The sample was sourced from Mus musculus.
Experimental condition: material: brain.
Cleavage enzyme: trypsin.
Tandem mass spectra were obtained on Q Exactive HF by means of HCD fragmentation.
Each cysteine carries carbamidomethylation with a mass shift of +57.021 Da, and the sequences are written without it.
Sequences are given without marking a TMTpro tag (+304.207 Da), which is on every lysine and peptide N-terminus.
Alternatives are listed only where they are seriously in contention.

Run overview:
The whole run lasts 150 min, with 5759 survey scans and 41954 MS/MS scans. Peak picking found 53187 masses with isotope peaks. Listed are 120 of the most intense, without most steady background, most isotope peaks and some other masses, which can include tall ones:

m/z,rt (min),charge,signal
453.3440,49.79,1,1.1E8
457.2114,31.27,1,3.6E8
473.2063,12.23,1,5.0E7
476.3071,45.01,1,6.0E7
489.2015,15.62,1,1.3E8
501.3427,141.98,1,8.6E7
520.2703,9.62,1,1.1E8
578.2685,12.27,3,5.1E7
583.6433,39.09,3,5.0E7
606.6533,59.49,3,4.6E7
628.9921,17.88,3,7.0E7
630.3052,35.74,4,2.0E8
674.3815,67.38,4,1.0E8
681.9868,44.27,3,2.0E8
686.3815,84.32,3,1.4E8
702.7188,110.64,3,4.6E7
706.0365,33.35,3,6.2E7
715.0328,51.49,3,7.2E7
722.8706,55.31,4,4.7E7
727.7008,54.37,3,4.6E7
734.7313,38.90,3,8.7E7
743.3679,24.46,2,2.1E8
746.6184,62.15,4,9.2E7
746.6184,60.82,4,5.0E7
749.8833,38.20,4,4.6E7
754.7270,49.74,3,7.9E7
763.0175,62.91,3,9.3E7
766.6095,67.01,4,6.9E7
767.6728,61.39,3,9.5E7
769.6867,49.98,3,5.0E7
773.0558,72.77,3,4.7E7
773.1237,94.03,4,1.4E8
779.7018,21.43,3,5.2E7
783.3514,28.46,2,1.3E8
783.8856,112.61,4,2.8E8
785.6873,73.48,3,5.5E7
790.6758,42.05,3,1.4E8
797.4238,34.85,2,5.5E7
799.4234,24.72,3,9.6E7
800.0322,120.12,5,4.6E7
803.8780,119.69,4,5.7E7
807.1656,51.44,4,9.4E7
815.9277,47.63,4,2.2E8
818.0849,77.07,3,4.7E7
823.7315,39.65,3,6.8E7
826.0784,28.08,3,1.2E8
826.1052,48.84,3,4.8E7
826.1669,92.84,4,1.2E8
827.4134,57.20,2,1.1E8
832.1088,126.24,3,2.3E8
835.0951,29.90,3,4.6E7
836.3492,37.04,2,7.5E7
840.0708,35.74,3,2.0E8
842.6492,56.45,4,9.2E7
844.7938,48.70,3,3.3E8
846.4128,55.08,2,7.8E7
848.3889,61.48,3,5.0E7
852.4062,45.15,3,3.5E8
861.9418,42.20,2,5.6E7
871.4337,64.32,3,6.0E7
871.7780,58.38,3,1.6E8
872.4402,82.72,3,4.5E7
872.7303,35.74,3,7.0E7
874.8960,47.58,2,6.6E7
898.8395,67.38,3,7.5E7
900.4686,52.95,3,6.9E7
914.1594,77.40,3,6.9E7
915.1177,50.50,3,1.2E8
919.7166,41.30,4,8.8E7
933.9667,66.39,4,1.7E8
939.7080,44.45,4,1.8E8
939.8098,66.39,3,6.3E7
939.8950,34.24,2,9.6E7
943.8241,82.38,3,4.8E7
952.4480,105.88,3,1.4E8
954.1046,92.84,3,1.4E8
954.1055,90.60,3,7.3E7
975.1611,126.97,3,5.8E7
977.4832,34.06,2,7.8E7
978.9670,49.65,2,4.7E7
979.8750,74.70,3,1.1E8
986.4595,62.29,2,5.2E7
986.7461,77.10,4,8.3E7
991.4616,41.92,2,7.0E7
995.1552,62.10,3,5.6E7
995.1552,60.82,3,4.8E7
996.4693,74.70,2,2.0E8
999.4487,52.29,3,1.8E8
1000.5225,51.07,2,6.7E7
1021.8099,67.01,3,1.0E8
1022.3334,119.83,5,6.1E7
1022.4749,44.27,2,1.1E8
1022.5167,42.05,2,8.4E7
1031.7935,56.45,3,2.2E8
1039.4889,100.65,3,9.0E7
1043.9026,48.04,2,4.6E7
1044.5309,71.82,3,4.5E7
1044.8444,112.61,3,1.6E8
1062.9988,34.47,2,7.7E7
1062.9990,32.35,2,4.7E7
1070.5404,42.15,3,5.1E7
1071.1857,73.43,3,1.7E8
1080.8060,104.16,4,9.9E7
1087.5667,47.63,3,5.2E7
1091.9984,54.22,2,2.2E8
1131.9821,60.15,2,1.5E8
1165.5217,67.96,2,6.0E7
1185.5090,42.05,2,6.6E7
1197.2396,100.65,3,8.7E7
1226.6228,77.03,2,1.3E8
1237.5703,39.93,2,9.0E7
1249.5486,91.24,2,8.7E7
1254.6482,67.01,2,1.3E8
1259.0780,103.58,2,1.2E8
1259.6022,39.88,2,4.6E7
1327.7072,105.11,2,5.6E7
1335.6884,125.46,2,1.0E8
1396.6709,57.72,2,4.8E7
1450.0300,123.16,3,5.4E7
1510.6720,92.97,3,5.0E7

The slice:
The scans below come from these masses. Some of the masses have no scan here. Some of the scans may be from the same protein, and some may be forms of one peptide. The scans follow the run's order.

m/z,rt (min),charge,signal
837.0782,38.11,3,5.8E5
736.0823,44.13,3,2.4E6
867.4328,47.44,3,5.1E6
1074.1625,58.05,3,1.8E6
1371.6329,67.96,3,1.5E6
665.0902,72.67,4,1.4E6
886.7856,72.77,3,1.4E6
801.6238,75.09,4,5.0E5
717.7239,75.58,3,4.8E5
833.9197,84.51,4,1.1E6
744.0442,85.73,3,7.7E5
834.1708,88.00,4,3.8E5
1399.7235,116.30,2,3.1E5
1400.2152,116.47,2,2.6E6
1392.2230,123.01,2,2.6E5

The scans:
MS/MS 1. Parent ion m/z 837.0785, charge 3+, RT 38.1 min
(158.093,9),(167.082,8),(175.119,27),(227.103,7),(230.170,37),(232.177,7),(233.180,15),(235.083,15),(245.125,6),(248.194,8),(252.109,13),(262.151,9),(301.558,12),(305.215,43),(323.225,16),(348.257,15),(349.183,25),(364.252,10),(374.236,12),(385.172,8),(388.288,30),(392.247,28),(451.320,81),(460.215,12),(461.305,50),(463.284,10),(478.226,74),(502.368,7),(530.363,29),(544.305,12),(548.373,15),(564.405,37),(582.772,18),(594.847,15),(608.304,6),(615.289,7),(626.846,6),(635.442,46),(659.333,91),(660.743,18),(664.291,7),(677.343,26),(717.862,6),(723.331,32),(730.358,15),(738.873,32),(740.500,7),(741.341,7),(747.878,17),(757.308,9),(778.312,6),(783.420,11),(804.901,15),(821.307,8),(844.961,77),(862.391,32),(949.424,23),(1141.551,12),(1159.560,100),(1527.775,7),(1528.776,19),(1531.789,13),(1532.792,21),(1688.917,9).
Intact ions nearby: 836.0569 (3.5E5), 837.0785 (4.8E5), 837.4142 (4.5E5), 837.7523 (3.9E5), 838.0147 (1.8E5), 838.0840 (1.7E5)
Peak annotations: [(175.12, "y1 +R"), (262.15, "y2 +S"), (349.18, "y3 +S"), (478.23, "y4 +E"), (664.29, "y6 +AD"), (862.39, "y8 +PT"), (949.42, "y9 +S"), (1159.56, "y11 +PL"), (1688.92, "y13 +PK"), (844.96, "y13^2+"), (392.25, "b1 +S"), (821.31, "b4 +M(+15.99)S(+79.97)D"), (158.09, "y1-17"), (245.13, "y2-17"), (460.22, "y4-18"), (1141.55, "y11-18"), (608.30, "b3-98"), (723.33, "b4-98"), (757.31, "b4-64"), (626.85, "b6-98^2+"), (364.25, "a1"), (385.17, "internal PTAD"), (740.50, "internal PKPL"), (305.22, "intact tag")]
Suggested sequence: SM(+15.99)S(+79.97)DPKPLSPTADESSR
Confidence in the match: very likely
Alternative assignments: S(+79.97)M(+15.99)SDPKPLSPTADESSR, long shot
Source protein: Protein piccolo (Pclo, Q9QYX7)

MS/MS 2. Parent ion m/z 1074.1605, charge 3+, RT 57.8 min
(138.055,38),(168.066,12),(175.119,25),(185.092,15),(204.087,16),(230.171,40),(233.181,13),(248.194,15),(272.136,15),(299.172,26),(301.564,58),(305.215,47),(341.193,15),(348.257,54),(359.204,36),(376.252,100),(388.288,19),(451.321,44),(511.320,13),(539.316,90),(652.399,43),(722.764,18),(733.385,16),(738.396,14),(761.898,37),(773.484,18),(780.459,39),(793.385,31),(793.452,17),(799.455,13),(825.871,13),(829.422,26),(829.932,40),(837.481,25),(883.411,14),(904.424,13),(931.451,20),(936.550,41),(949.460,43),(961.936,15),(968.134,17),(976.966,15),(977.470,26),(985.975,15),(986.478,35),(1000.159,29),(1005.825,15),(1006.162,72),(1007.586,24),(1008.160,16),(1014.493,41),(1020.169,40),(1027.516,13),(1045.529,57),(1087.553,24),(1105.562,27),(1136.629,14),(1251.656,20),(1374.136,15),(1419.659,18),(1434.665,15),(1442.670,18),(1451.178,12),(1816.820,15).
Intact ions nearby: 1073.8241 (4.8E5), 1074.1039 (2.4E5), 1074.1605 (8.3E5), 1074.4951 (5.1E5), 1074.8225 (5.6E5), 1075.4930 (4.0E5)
Peak annotations: [(175.12, "y1 +R"), (359.20, "y3 +PS"), (1105.56, "y10"), (376.25, "b1 +A"), (539.32, "b2 +Y"), (652.40, "b3 +L"), (780.46, "b4 +Q"), (837.48, "b5 +G"), (936.55, "b6 +V"), (1007.59, "b7 +A"), (1136.63, "b8 +E"), (1251.66, "b9 +D"), (761.90, "b11^2+ +RD"), (883.41, "b12^2+ +Y(+79.97)"), (341.19, "y3-18"), (1087.55, "y10-18"), (348.26, "a1"), (511.32, "a2"), (299.17, "internal LQG"), (305.22, "intact tag")]
Suggested sequence: AYLQGVAEDRDY(+79.97)M(+15.99)SDSEVSSTRPSR at M+1
Confidence in the match: long shot
Alternative assignments: AYLQGVAEDRDYM(+15.99)SDSEVSS(+79.97)TRPSR at M+1, long shot; AYLQGVAEDRDYM(+15.99)SDSEVS(+79.97)STRPSR at M+1, long shot; AYLQGVAEDRDYM(+15.99)S(+79.97)DSEVSSTRPSR at M+1, long shot
Source protein: Protein piccolo (Pclo, Q9QYX7), if the peptide is right

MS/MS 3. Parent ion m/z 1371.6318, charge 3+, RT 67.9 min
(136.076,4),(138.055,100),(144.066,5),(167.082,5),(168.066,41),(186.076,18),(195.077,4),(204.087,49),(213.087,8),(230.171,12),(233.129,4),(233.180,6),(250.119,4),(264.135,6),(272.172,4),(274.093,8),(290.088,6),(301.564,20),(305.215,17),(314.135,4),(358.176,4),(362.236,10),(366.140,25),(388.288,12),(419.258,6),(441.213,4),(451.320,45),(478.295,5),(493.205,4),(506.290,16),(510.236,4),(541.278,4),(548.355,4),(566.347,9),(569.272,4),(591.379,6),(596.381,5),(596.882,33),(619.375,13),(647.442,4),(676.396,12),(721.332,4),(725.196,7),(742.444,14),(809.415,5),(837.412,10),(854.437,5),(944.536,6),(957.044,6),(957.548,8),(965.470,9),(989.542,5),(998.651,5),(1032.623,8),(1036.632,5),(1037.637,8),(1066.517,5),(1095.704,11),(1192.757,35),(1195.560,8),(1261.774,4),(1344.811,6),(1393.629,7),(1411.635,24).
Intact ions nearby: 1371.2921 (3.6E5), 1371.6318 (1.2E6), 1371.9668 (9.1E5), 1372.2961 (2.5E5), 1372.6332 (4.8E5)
Peak annotations: [(451.32, "y1 +K"), (566.35, "y2 +D"), (998.65, "y3 +K"), (1095.70, "y4 +P"), (548.36, "y4^2+"), (1192.76, "y5 +P"), (596.88, "y5^2+"), (362.24, "b1 +G"), (419.26, "b2 +G"), (506.29, "b3 +S"), (619.38, "b4 +L"), (676.40, "b5 +G"), (1261.77, "y6-98"), (1393.63, "b11-17"), (478.30, "a3"), (591.38, "a4"), (314.14, "internal TDP"), (358.18, "internal PPY"), (742.44, "internal PPKD"), (136.08, "immonium Y"), (305.22, "intact tag")]
Suggested sequence: GGSLGCQTETDPDTQS(+79.97)PPYM(+15.99)GATS(+79.97)PPKDK at M+2
Confidence in the match: long shot
Alternative assignments: GGSLGCQ(+0.98)T(+79.97)ET(+79.97)DPDTQSPPYM(+15.99)GATSPPKDK at M+1, long shot; GGSLGCQTETDPDTQSPPY(+79.97)M(+15.99)GATS(+79.97)PPKDK at M+2, long shot; GGSLGCQT(+79.97)ETDPDTQSPPYM(+15.99)GATS(+79.97)PPKDK at M+2, long shot
Source protein: Protein piccolo (Pclo, Q9QYX7), if the peptide is right

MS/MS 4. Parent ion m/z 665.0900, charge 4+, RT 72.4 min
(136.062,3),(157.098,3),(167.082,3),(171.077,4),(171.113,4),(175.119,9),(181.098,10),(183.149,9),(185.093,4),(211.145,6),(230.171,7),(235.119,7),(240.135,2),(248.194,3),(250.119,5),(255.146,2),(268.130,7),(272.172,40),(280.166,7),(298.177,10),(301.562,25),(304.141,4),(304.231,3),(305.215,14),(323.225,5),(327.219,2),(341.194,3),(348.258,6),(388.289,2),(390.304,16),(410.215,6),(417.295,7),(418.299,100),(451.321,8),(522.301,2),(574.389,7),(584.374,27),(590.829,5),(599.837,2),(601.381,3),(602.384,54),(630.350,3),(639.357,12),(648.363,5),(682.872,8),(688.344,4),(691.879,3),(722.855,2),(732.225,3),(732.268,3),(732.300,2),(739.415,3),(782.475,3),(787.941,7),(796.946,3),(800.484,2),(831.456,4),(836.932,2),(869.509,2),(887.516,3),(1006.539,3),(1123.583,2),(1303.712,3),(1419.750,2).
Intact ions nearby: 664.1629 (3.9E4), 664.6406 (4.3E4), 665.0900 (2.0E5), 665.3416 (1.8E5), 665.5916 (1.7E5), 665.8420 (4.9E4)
Peak annotations: [(175.12, "y1 +R"), (272.17, "y2 +P"), (418.30, "b1 +L"), (602.38, "b3 +PS"), (800.48, "b5 +PT"), (887.52, "b6 +S"), (255.15, "y2-17"), (341.19, "y3-98"), (599.84, "y8-98^2+"), (648.36, "y9-98^2+"), (688.34, "y9-18^2+"), (836.93, "y12-98^2+"), (584.37, "b3-18"), (782.48, "b5-18"), (869.51, "b6-18"), (390.30, "a1"), (574.39, "a3"), (157.10, "internal PS-28"), (167.08, "internal PS-18"), (183.15, "internal PL-28"), (185.09, "internal PS"), (211.15, "internal PL"), (235.12, "internal PH"), (280.17, "internal SPL-18"), (298.18, "internal SPL"), (305.22, "intact tag")]
Suggested sequence: LPSPTSPLS(+79.97)PHSNKSS(+79.97)PR
Confidence in the match: toss-up
Alternative assignments: LPSPTS(+79.97)PLSPHSNKSS(+79.97)PR, long shot
Source protein: Protein piccolo (Pclo, Q9QYX7)

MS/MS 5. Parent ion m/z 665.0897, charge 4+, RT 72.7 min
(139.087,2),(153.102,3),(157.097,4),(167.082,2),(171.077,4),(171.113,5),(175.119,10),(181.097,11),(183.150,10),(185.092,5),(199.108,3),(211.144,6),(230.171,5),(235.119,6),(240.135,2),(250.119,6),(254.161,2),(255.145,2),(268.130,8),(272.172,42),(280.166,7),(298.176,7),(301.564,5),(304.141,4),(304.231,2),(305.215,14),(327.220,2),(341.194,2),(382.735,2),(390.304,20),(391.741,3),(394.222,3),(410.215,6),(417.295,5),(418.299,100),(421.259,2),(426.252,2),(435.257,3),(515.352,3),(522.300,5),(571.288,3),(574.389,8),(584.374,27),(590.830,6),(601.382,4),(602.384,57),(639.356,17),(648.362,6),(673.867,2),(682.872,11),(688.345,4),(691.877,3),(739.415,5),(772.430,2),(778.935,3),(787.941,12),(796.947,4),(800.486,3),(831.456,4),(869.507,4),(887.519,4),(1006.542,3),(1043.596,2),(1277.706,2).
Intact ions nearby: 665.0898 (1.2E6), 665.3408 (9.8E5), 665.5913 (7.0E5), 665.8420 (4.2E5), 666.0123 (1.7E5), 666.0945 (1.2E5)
Peak annotations: [(175.12, "y1 +R"), (272.17, "y2 +P"), (418.30, "b1 +L"), (515.35, "b2 +P"), (602.38, "b3 +S"), (800.49, "b5 +PT"), (254.16, "y2-18"), (255.15, "y2-17"), (341.19, "y3-98"), (571.29, "y7-18^2+"), (648.36, "y9-98^2+"), (688.35, "y9-18^2+"), (691.88, "y10-98^2+"), (796.95, "y12-98^2+"), (584.37, "b3-18"), (869.51, "b6-98"), (390.30, "a1"), (574.39, "a3"), (157.10, "internal PS-28"), (167.08, "internal PS-18"), (171.11, "internal PT-28"), (181.10, "internal PT-18"), (183.15, "internal PL-28"), (185.09, "internal PS"), (199.11, "internal PT"), (211.14, "internal PL"), (235.12, "internal PH"), (280.17, "internal PLS-18"), (298.18, "internal PLS"), (305.22, "intact tag")]
Suggested sequence: LPSPTS(+79.97)PLSPHSNKSS(+79.97)PR
Confidence in the match: toss-up
Alternative assignments: LPSPTSPLSPHS(+79.97)NKSS(+79.97)PR, long shot; LPSPTSPLSPHSNKS(+79.97)S(+79.97)PR, long shot
Source protein: Protein piccolo (Pclo, Q9QYX7)

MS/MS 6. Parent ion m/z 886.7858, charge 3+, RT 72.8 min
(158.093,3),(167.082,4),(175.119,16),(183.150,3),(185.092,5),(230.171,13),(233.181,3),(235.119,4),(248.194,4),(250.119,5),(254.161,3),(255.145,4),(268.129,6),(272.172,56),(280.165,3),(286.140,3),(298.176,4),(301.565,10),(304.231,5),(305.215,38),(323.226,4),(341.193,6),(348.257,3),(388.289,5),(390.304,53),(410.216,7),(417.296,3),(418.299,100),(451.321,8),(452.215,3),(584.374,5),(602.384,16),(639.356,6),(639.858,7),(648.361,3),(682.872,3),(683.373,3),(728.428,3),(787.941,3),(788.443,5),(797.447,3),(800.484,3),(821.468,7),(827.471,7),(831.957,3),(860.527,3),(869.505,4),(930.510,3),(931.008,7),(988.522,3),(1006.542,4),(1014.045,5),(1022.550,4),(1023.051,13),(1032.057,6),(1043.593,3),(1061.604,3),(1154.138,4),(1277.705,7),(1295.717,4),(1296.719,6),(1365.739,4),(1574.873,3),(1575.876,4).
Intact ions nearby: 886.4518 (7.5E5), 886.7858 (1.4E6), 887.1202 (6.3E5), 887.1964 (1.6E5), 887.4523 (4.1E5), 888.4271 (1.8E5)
Peak annotations: [(175.12, "y1 +R"), (272.17, "y2 +P"), (418.30, "b1 +L"), (602.38, "b3 +PS"), (800.48, "b5 +PT"), (158.09, "y1-17"), (254.16, "y2-18"), (255.15, "y2-17"), (341.19, "y3-98"), (860.53, "y5-98"), (1061.60, "y7-98"), (1295.72, "y9-98"), (648.36, "y9-98^2+"), (584.37, "b3-18"), (869.51, "b6-18"), (390.30, "a1"), (167.08, "internal PS-18"), (185.09, "internal PS"), (235.12, "internal PH"), (268.13, "internal SPT-18"), (280.17, "internal SPL-18"), (286.14, "internal SPT"), (298.18, "internal SPL"), (305.22, "intact tag"), (1296.72, "y9-98 iso1")]
Suggested sequence: LPSPTSPLS(+79.97)PHSNKSS(+79.97)PR at M+1
Confidence in the match: toss-up
Alternative assignments: LPSPTS(+79.97)PLSPHSNKSS(+79.97)PR at M+1, toss-up
Source protein: Protein piccolo (Pclo, Q9QYX7)

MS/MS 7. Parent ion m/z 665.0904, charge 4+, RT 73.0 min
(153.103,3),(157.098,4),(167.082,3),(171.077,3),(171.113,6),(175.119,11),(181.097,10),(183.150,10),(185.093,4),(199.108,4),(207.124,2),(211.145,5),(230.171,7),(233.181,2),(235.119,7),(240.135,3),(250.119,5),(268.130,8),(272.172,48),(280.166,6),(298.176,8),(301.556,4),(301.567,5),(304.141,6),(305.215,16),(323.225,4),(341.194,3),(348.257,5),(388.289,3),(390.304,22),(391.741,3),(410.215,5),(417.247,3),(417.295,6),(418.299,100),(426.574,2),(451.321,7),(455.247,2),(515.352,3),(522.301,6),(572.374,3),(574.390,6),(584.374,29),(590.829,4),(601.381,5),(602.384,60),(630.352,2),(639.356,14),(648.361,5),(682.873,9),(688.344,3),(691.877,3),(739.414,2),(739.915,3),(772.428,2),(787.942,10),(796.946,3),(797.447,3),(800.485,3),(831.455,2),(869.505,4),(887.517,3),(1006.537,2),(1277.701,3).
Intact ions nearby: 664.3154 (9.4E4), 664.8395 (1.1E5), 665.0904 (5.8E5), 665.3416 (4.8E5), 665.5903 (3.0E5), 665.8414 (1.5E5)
Peak annotations: [(175.12, "y1 +R"), (272.17, "y2 +P"), (418.30, "b1 +L"), (515.35, "b2 +P"), (602.38, "b3 +S"), (800.49, "b5 +PT"), (341.19, "y3-98"), (648.36, "y9-98^2+"), (688.34, "y9-18^2+"), (691.88, "y10-98^2+"), (796.95, "y12-98^2+"), (584.37, "b3-18"), (869.51, "b6-98"), (390.30, "a1"), (574.39, "a3"), (157.10, "internal PS-28"), (167.08, "internal PS-18"), (171.11, "internal PT-28"), (181.10, "internal PT-18"), (183.15, "internal PL-28"), (185.09, "internal PS"), (199.11, "internal PT"), (207.12, "internal PH-28"), (211.15, "internal PL"), (235.12, "internal PH"), (280.17, "internal PLS-18"), (298.18, "internal PLS"), (305.22, "intact tag"), (797.45, "y12-98^2+ iso1")]
Suggested sequence: LPSPTS(+79.97)PLSPHSNKSS(+79.97)PR
Confidence in the match: toss-up
Alternative assignments: LPSPTSPLS(+79.97)PHSNKSS(+79.97)PR, long shot; LPSPTSPLSPHSNKS(+79.97)S(+79.97)PR, long shot; LPSPTSPLSPHS(+79.97)NKSS(+79.97)PR, long shot
Source protein: Protein piccolo (Pclo, Q9QYX7)

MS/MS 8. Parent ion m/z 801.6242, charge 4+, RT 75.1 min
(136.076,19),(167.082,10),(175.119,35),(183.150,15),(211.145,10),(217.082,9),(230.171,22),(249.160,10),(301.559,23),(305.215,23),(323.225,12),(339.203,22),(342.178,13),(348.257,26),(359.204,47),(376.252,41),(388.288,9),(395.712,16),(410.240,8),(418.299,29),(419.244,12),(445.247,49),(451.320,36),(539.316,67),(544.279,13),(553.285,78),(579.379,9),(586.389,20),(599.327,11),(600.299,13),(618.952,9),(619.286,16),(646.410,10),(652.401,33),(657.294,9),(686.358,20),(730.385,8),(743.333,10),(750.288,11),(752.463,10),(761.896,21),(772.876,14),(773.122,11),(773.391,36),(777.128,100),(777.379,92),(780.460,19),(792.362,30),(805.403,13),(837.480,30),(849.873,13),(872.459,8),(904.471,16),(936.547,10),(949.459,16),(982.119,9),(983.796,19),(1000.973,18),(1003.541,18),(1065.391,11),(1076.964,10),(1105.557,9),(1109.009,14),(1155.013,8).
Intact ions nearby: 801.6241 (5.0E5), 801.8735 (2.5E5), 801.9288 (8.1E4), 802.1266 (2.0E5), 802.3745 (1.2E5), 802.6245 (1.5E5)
Peak annotations: [(175.12, "y1 +R"), (359.20, "y3 +PS"), (395.71, "y7^2+"), (445.25, "y8^2+ +V"), (1105.56, "y10 +SE"), (553.29, "y10^2+"), (376.25, "b1 +A"), (539.32, "b2 +Y"), (652.40, "b3 +L"), (780.46, "b4 +Q"), (837.48, "b5 +G"), (936.55, "b6 +V"), (761.90, "b11^2+"), (342.18, "y3-17"), (599.33, "y5-17"), (686.36, "y6-17"), (773.39, "y7-17"), (872.46, "y8-17"), (544.28, "y10-18^2+"), (792.36, "y14-98^2+"), (849.87, "y15-98^2+"), (1000.97, "b15-98^2+"), (1109.01, "b17-98^2+"), (348.26, "a1"), (752.46, "a4"), (777.13, "p-98^4+"), (217.08, "internal SE"), (136.08, "immonium Y"), (305.22, "intact tag"), (777.38, "p-98^4+ iso1")]
Suggested sequence: AYLQGVAEDRDYMS(+79.97)DSEVSSTRPSR
Confidence in the match: very likely
Alternative assignments: AYLQGVAEDRDYMSDS(+79.97)EVSSTRPSR, long shot
Source protein: Protein piccolo (Pclo, Q9QYX7)

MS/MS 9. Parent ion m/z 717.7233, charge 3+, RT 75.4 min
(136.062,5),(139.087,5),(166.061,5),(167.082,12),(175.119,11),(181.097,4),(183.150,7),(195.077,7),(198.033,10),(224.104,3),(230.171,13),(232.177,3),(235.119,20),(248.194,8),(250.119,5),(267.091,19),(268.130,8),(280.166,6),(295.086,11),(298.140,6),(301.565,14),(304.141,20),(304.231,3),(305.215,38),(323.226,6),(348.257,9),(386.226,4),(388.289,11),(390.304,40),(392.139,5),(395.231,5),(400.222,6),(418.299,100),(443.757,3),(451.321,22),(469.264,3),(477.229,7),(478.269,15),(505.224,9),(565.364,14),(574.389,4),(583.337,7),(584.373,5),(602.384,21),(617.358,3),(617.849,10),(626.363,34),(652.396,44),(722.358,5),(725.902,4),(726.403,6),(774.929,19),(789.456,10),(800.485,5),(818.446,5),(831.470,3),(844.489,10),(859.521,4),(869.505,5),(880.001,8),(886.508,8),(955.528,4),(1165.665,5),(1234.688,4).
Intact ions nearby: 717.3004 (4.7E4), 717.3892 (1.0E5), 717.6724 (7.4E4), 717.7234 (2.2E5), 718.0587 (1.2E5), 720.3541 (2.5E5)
Peak annotations: [(451.32, "y1 +K"), (565.36, "y2 +N"), (652.40, "y3 +S"), (789.46, "y4 +H"), (395.23, "y4^2+"), (886.51, "y5 +P"), (443.76, "y5^2+"), (418.30, "b1 +L"), (602.38, "b3 +PS"), (800.49, "b5 +PT"), (386.23, "y4-18^2+"), (955.53, "y6-98"), (478.27, "y6-98^2+"), (1165.67, "y8-98"), (583.34, "y8-98^2+"), (725.90, "y11-98^2+"), (584.37, "b3-18"), (869.51, "b6-18"), (390.30, "a1"), (574.39, "a3"), (235.12, "internal PH"), (305.22, "intact tag"), (726.40, "y11-98^2+ iso1")]
Suggested sequence: LPSPTSPLS(+79.97)PHSNK at M+1
Confidence in the match: near certain
Alternative assignments: none
Source protein: Protein piccolo (Pclo, Q9QYX7)

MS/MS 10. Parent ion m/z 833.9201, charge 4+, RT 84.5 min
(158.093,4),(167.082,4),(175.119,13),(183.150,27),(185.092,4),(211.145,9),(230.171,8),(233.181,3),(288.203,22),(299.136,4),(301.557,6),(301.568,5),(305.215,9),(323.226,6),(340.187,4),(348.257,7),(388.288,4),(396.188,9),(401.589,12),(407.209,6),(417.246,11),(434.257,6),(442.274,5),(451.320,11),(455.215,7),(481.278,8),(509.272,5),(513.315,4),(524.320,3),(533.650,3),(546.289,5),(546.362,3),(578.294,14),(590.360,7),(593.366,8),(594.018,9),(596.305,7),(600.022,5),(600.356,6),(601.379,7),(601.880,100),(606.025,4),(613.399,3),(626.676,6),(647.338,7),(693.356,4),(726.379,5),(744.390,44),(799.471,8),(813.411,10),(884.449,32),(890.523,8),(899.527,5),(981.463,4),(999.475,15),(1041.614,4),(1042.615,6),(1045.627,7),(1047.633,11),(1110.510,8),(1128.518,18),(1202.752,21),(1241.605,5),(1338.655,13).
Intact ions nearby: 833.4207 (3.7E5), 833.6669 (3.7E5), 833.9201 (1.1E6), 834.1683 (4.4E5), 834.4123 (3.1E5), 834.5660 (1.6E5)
Peak annotations: [(175.12, "y1 +R"), (288.20, "y2 +L"), (417.25, "y3 +E"), (546.29, "y4 +E"), (647.34, "y5 +T"), (744.39, "y6 +P"), (434.26, "b1 +E"), (590.36, "b2 +R"), (158.09, "y1-17"), (726.38, "y6-18"), (813.41, "y7-98"), (407.21, "y7-98^2+"), (884.45, "y8-98"), (999.48, "y9-98"), (1128.52, "y10-98"), (1241.61, "y11-98"), (1338.66, "y12-98"), (1202.75, "b5-98"), (601.88, "b5-98^2+"), (799.47, "b9-98^2+"), (899.53, "b11-98^2+"), (167.08, "internal PS-18"), (183.15, "internal PI-28"), (185.09, "internal PS"), (211.15, "internal PI"), (299.14, "internal PSN"), (340.19, "internal PIE"), (396.19, "internal PPSN"), (455.22, "internal PIED"), (509.27, "internal PPSNL"), (596.31, "internal PPSNLS"), (305.22, "intact tag")]
Suggested sequence: ERPKT(+79.97)PPSNLSPIEDAS(+79.97)PTEELR at M+1
Confidence in the match: near certain
Alternative assignments: none
Source protein: Protein piccolo (Pclo, Q9QYX7)

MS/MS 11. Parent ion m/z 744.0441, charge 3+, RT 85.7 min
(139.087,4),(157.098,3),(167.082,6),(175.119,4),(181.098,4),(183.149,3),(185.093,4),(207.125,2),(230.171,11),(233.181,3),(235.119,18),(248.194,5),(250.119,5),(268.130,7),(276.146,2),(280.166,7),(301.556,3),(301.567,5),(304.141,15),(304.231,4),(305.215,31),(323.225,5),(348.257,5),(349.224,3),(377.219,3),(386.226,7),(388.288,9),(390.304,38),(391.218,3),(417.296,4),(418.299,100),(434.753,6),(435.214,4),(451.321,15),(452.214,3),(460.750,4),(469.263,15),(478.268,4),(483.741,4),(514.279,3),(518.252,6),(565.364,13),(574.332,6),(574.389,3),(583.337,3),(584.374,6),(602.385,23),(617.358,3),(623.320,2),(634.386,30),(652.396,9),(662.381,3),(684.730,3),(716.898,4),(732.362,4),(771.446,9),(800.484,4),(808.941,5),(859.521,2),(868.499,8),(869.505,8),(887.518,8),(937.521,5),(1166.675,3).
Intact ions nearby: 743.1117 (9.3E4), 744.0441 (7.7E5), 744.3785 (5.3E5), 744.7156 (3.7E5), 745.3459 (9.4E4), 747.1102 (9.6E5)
Peak annotations: [(451.32, "y1 +K"), (565.36, "y2 +N"), (732.36, "y3 +S(+79.97)"), (435.21, "y4^2+ +H"), (483.74, "y5^2+ +P"), (418.30, "b1 +L"), (602.39, "b3 +PS"), (800.48, "b5 +PT"), (887.52, "b6 +S"), (634.39, "y3-98"), (771.45, "y4-98"), (386.23, "y4-98^2+"), (868.50, "y5-98"), (434.75, "y5-98^2+"), (518.25, "y6-98^2+"), (623.32, "y8-98^2+"), (584.37, "b3-18"), (869.51, "b6-18"), (1166.68, "b9-98"), (390.30, "a1"), (574.39, "a3"), (859.52, "a6"), (157.10, "internal PS-28"), (167.08, "internal PS-18"), (185.09, "internal PS"), (207.13, "internal PH-28"), (235.12, "internal PH"), (305.22, "intact tag")]
Suggested sequence: LPSPTSPLS(+79.97)PHS(+79.97)NK
Confidence in the match: very likely
Alternative assignments: none
Source protein: Protein piccolo (Pclo, Q9QYX7)

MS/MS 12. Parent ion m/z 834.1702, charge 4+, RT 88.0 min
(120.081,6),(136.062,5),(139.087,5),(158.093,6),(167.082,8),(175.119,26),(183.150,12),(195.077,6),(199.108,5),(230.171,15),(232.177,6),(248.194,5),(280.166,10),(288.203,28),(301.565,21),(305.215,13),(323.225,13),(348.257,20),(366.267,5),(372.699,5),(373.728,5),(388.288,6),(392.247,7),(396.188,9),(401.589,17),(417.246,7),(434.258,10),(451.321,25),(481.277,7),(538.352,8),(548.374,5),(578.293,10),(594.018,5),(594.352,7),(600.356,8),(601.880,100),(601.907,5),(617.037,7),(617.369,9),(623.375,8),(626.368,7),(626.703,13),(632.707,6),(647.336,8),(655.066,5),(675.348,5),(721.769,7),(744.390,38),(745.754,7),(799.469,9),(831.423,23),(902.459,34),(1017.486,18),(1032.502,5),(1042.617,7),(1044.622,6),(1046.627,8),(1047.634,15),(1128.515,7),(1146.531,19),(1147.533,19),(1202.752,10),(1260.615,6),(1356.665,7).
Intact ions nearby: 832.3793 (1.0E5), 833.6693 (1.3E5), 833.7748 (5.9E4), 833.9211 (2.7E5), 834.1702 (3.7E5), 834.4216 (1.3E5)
Peak annotations: [(175.12, "y1 +R"), (288.20, "y2 +L"), (417.25, "y3 +E"), (647.34, "y5 +TE"), (744.39, "y6 +P"), (372.70, "y6^2+"), (831.42, "y7 +S"), (902.46, "y8 +A"), (1017.49, "y9 +D"), (1146.53, "y10 +E"), (1356.67, "y12 +PI"), (434.26, "b1 +E"), (158.09, "y1-17"), (1128.52, "y10-18"), (1202.75, "b5-98"), (601.88, "b5-98^2+"), (799.47, "b9-98^2+"), (199.11, "internal PT"), (396.19, "internal PPSN"), (305.22, "intact tag"), (1147.53, "y10 iso1")]
Suggested sequence: ERPKT(+79.97)PPSNLS(+79.97)PIEDASPTEELR at M+2
Confidence in the match: very likely
Alternative assignments: none
Source protein: Protein piccolo (Pclo, Q9QYX7)

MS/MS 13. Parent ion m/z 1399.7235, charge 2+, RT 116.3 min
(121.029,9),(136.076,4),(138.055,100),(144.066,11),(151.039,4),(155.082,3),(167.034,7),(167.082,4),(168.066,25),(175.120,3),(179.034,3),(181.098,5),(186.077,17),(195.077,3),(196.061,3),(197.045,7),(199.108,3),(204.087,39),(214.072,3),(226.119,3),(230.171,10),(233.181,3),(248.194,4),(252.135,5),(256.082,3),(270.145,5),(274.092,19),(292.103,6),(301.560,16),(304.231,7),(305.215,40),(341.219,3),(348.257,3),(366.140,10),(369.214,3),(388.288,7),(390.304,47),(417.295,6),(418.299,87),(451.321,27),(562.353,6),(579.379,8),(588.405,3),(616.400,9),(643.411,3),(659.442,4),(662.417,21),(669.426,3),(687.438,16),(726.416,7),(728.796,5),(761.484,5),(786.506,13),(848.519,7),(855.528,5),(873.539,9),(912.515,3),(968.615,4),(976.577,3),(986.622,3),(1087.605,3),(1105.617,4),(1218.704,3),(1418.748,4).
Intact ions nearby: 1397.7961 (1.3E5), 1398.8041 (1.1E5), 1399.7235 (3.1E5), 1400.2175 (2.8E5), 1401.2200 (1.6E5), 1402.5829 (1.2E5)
Peak annotations: [(451.32, "y1 +K"), (579.38, "y2 +Q"), (726.42, "y3 +M(+15.99)"), (912.52, "y5 +SV"), (418.30, "b1 +L"), (616.40, "b3 +PT"), (687.44, "b4 +A"), (786.51, "b5 +V"), (873.54, "b6 +S"), (986.62, "b7 +L"), (562.35, "y2-17"), (662.42, "y3-64"), (761.48, "y4-64"), (848.52, "y5-64"), (976.58, "y6-64"), (1105.62, "y7-64"), (1418.75, "y10-64"), (669.43, "b4-18"), (855.53, "b6-18"), (968.62, "b7-18"), (1218.70, "b9-98"), (390.30, "a1"), (588.41, "a3"), (659.44, "a4"), (252.14, "internal PTA-18"), (270.15, "internal PTA"), (369.21, "internal PTAV"), (136.08, "immonium Y"), (305.22, "intact tag")]
Suggested sequence: LPTAVSLYS(+79.97)PTDEQSVM(+15.99)QK
Confidence in the match: very likely
Alternative assignments: none
Source protein: Protein piccolo (Pclo, Q9QYX7)

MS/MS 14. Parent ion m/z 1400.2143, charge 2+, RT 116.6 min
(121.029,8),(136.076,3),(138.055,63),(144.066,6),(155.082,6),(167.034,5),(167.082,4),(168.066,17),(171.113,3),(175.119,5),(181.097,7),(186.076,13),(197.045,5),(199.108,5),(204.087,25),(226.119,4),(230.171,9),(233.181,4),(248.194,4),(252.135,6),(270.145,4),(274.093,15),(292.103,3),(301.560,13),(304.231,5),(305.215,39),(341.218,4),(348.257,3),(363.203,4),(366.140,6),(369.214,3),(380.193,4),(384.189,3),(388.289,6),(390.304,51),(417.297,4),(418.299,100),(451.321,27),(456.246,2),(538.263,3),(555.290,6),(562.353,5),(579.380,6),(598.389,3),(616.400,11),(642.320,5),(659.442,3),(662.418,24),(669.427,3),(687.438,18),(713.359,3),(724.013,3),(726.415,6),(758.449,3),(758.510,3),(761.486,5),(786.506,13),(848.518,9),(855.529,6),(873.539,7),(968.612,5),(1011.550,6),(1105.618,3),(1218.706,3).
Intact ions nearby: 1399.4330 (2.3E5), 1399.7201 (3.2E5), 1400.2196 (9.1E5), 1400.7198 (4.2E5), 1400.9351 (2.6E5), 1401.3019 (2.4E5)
Peak annotations: [(451.32, "y1 +K"), (579.38, "y2 +Q"), (726.42, "y3 +M(+15.99)"), (418.30, "b1 +L"), (616.40, "b3 +PT"), (687.44, "b4 +A"), (786.51, "b5 +V"), (873.54, "b6 +S"), (562.35, "y2-17"), (662.42, "y3-64"), (761.49, "y4-64"), (848.52, "y5-64"), (1105.62, "y7-64"), (598.39, "b3-18"), (669.43, "b4-18"), (855.53, "b6-18"), (968.61, "b7-18"), (1218.71, "b9-98"), (390.30, "a1"), (659.44, "a4"), (758.51, "a5"), (171.11, "internal AV"), (181.10, "internal PT-18"), (199.11, "internal PT"), (252.14, "internal PTA-18"), (270.15, "internal PTA"), (369.21, "internal PTAV"), (456.25, "internal PTAVS"), (136.08, "immonium Y"), (305.22, "intact tag")]
Suggested sequence: LPTAVSLYS(+79.97)PTDEQSVM(+15.99)QK at M+1
Confidence in the match: likely
Alternative assignments: LPTAVSLYSPTDEQS(+79.97)VM(+15.99)QK at M+1, long shot
Source protein: Protein piccolo (Pclo, Q9QYX7)

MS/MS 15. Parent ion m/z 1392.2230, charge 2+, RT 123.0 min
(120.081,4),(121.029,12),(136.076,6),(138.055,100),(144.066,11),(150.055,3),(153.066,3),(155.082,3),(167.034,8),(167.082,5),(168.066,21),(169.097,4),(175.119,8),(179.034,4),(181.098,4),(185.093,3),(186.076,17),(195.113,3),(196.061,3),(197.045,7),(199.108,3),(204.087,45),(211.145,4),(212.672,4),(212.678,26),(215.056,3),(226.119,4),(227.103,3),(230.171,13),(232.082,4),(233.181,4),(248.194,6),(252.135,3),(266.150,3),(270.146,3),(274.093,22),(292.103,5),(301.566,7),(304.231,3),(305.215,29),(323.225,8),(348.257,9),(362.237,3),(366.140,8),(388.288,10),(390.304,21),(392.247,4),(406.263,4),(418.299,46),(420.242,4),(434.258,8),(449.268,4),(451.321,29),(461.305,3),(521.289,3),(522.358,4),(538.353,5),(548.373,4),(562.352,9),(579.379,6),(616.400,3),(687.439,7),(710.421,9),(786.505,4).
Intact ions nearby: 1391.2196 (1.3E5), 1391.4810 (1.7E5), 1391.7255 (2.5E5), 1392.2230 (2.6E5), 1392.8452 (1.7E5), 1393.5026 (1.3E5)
Peak annotations: [(451.32, "y1 +K"), (579.38, "y2 +Q"), (710.42, "y3 +M"), (418.30, "b1 +L"), (616.40, "b3 +PT"), (687.44, "b4 +A"), (786.51, "b5 +V"), (562.35, "y2-17"), (390.30, "a1"), (252.14, "internal PTA-18"), (270.15, "internal PTA"), (136.08, "immonium Y"), (305.22, "intact tag")]
Suggested sequence: LPTAVSLYS(+79.97)PTDEQSVMQK at M+1
Confidence in the match: long shot
Alternative assignments: LPTAVS(+79.97)LYSPTDEQSVMQK at M+1, long shot; LPTAVSLYSPTDEQS(+79.97)VMQK at M+1, long shot; LPTAVSLY(+79.97)SPTDEQSVMQK at M+1, long shot
Source protein: Protein piccolo (Pclo, Q9QYX7), if the peptide is right

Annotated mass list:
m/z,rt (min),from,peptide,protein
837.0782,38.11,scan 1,SM(+15.99)S(+79.97)DPKPLSPTADESSR (site uncertain),Pclo
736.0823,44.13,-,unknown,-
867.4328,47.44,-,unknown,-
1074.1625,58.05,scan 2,AYLQGVAEDRDY(+79.97)M(+15.99)SDSEVSSTRPSR at M+1 (only a guess),"Pclo, if the peptide is right"
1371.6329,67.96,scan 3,GGSLGCQTETDPDTQS(+79.97)PPYM(+15.99)GATS(+79.97)PPKDK at M+2 (only a guess),"Pclo, if the peptide is right"
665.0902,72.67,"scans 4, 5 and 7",LPSPTS(+79.97)PLSPHSNKSS(+79.97)PR (site uncertain),Pclo
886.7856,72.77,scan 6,LPSPTSPLS(+79.97)PHSNKSS(+79.97)PR at M+1 (site uncertain),Pclo
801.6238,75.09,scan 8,AYLQGVAEDRDYMS(+79.97)DSEVSSTRPSR (site uncertain),Pclo
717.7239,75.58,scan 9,LPSPTSPLS(+79.97)PHSNK at M+1,Pclo
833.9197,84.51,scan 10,ERPKT(+79.97)PPSNLSPIEDAS(+79.97)PTEELR at M+1,Pclo
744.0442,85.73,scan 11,LPSPTSPLS(+79.97)PHS(+79.97)NK,Pclo
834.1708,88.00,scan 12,ERPKT(+79.97)PPSNLS(+79.97)PIEDASPTEELR at M+2,Pclo
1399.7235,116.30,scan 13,LPTAVSLYS(+79.97)PTDEQSVM(+15.99)QK,Pclo
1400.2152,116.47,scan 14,LPTAVSLYS(+79.97)PTDEQSVM(+15.99)QK at M+1 (site uncertain),Pclo
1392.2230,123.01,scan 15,LPTAVSLYS(+79.97)PTDEQSVMQK at M+1 (only a guess),"Pclo, if the peptide is right"

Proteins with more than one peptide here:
- Scans 1, 4, 5, 6, 7, 8, 9, 10, 11, 12, 13 and 14: 6 peptides of Protein piccolo (Pclo, Q9QYX7). These scans cover residues 1756-1778, 1821-1839, 2487-2504, 3608-3624 and 3750-3774 of its 5068 residues. Scans 2, 3 and 15 may belong here too.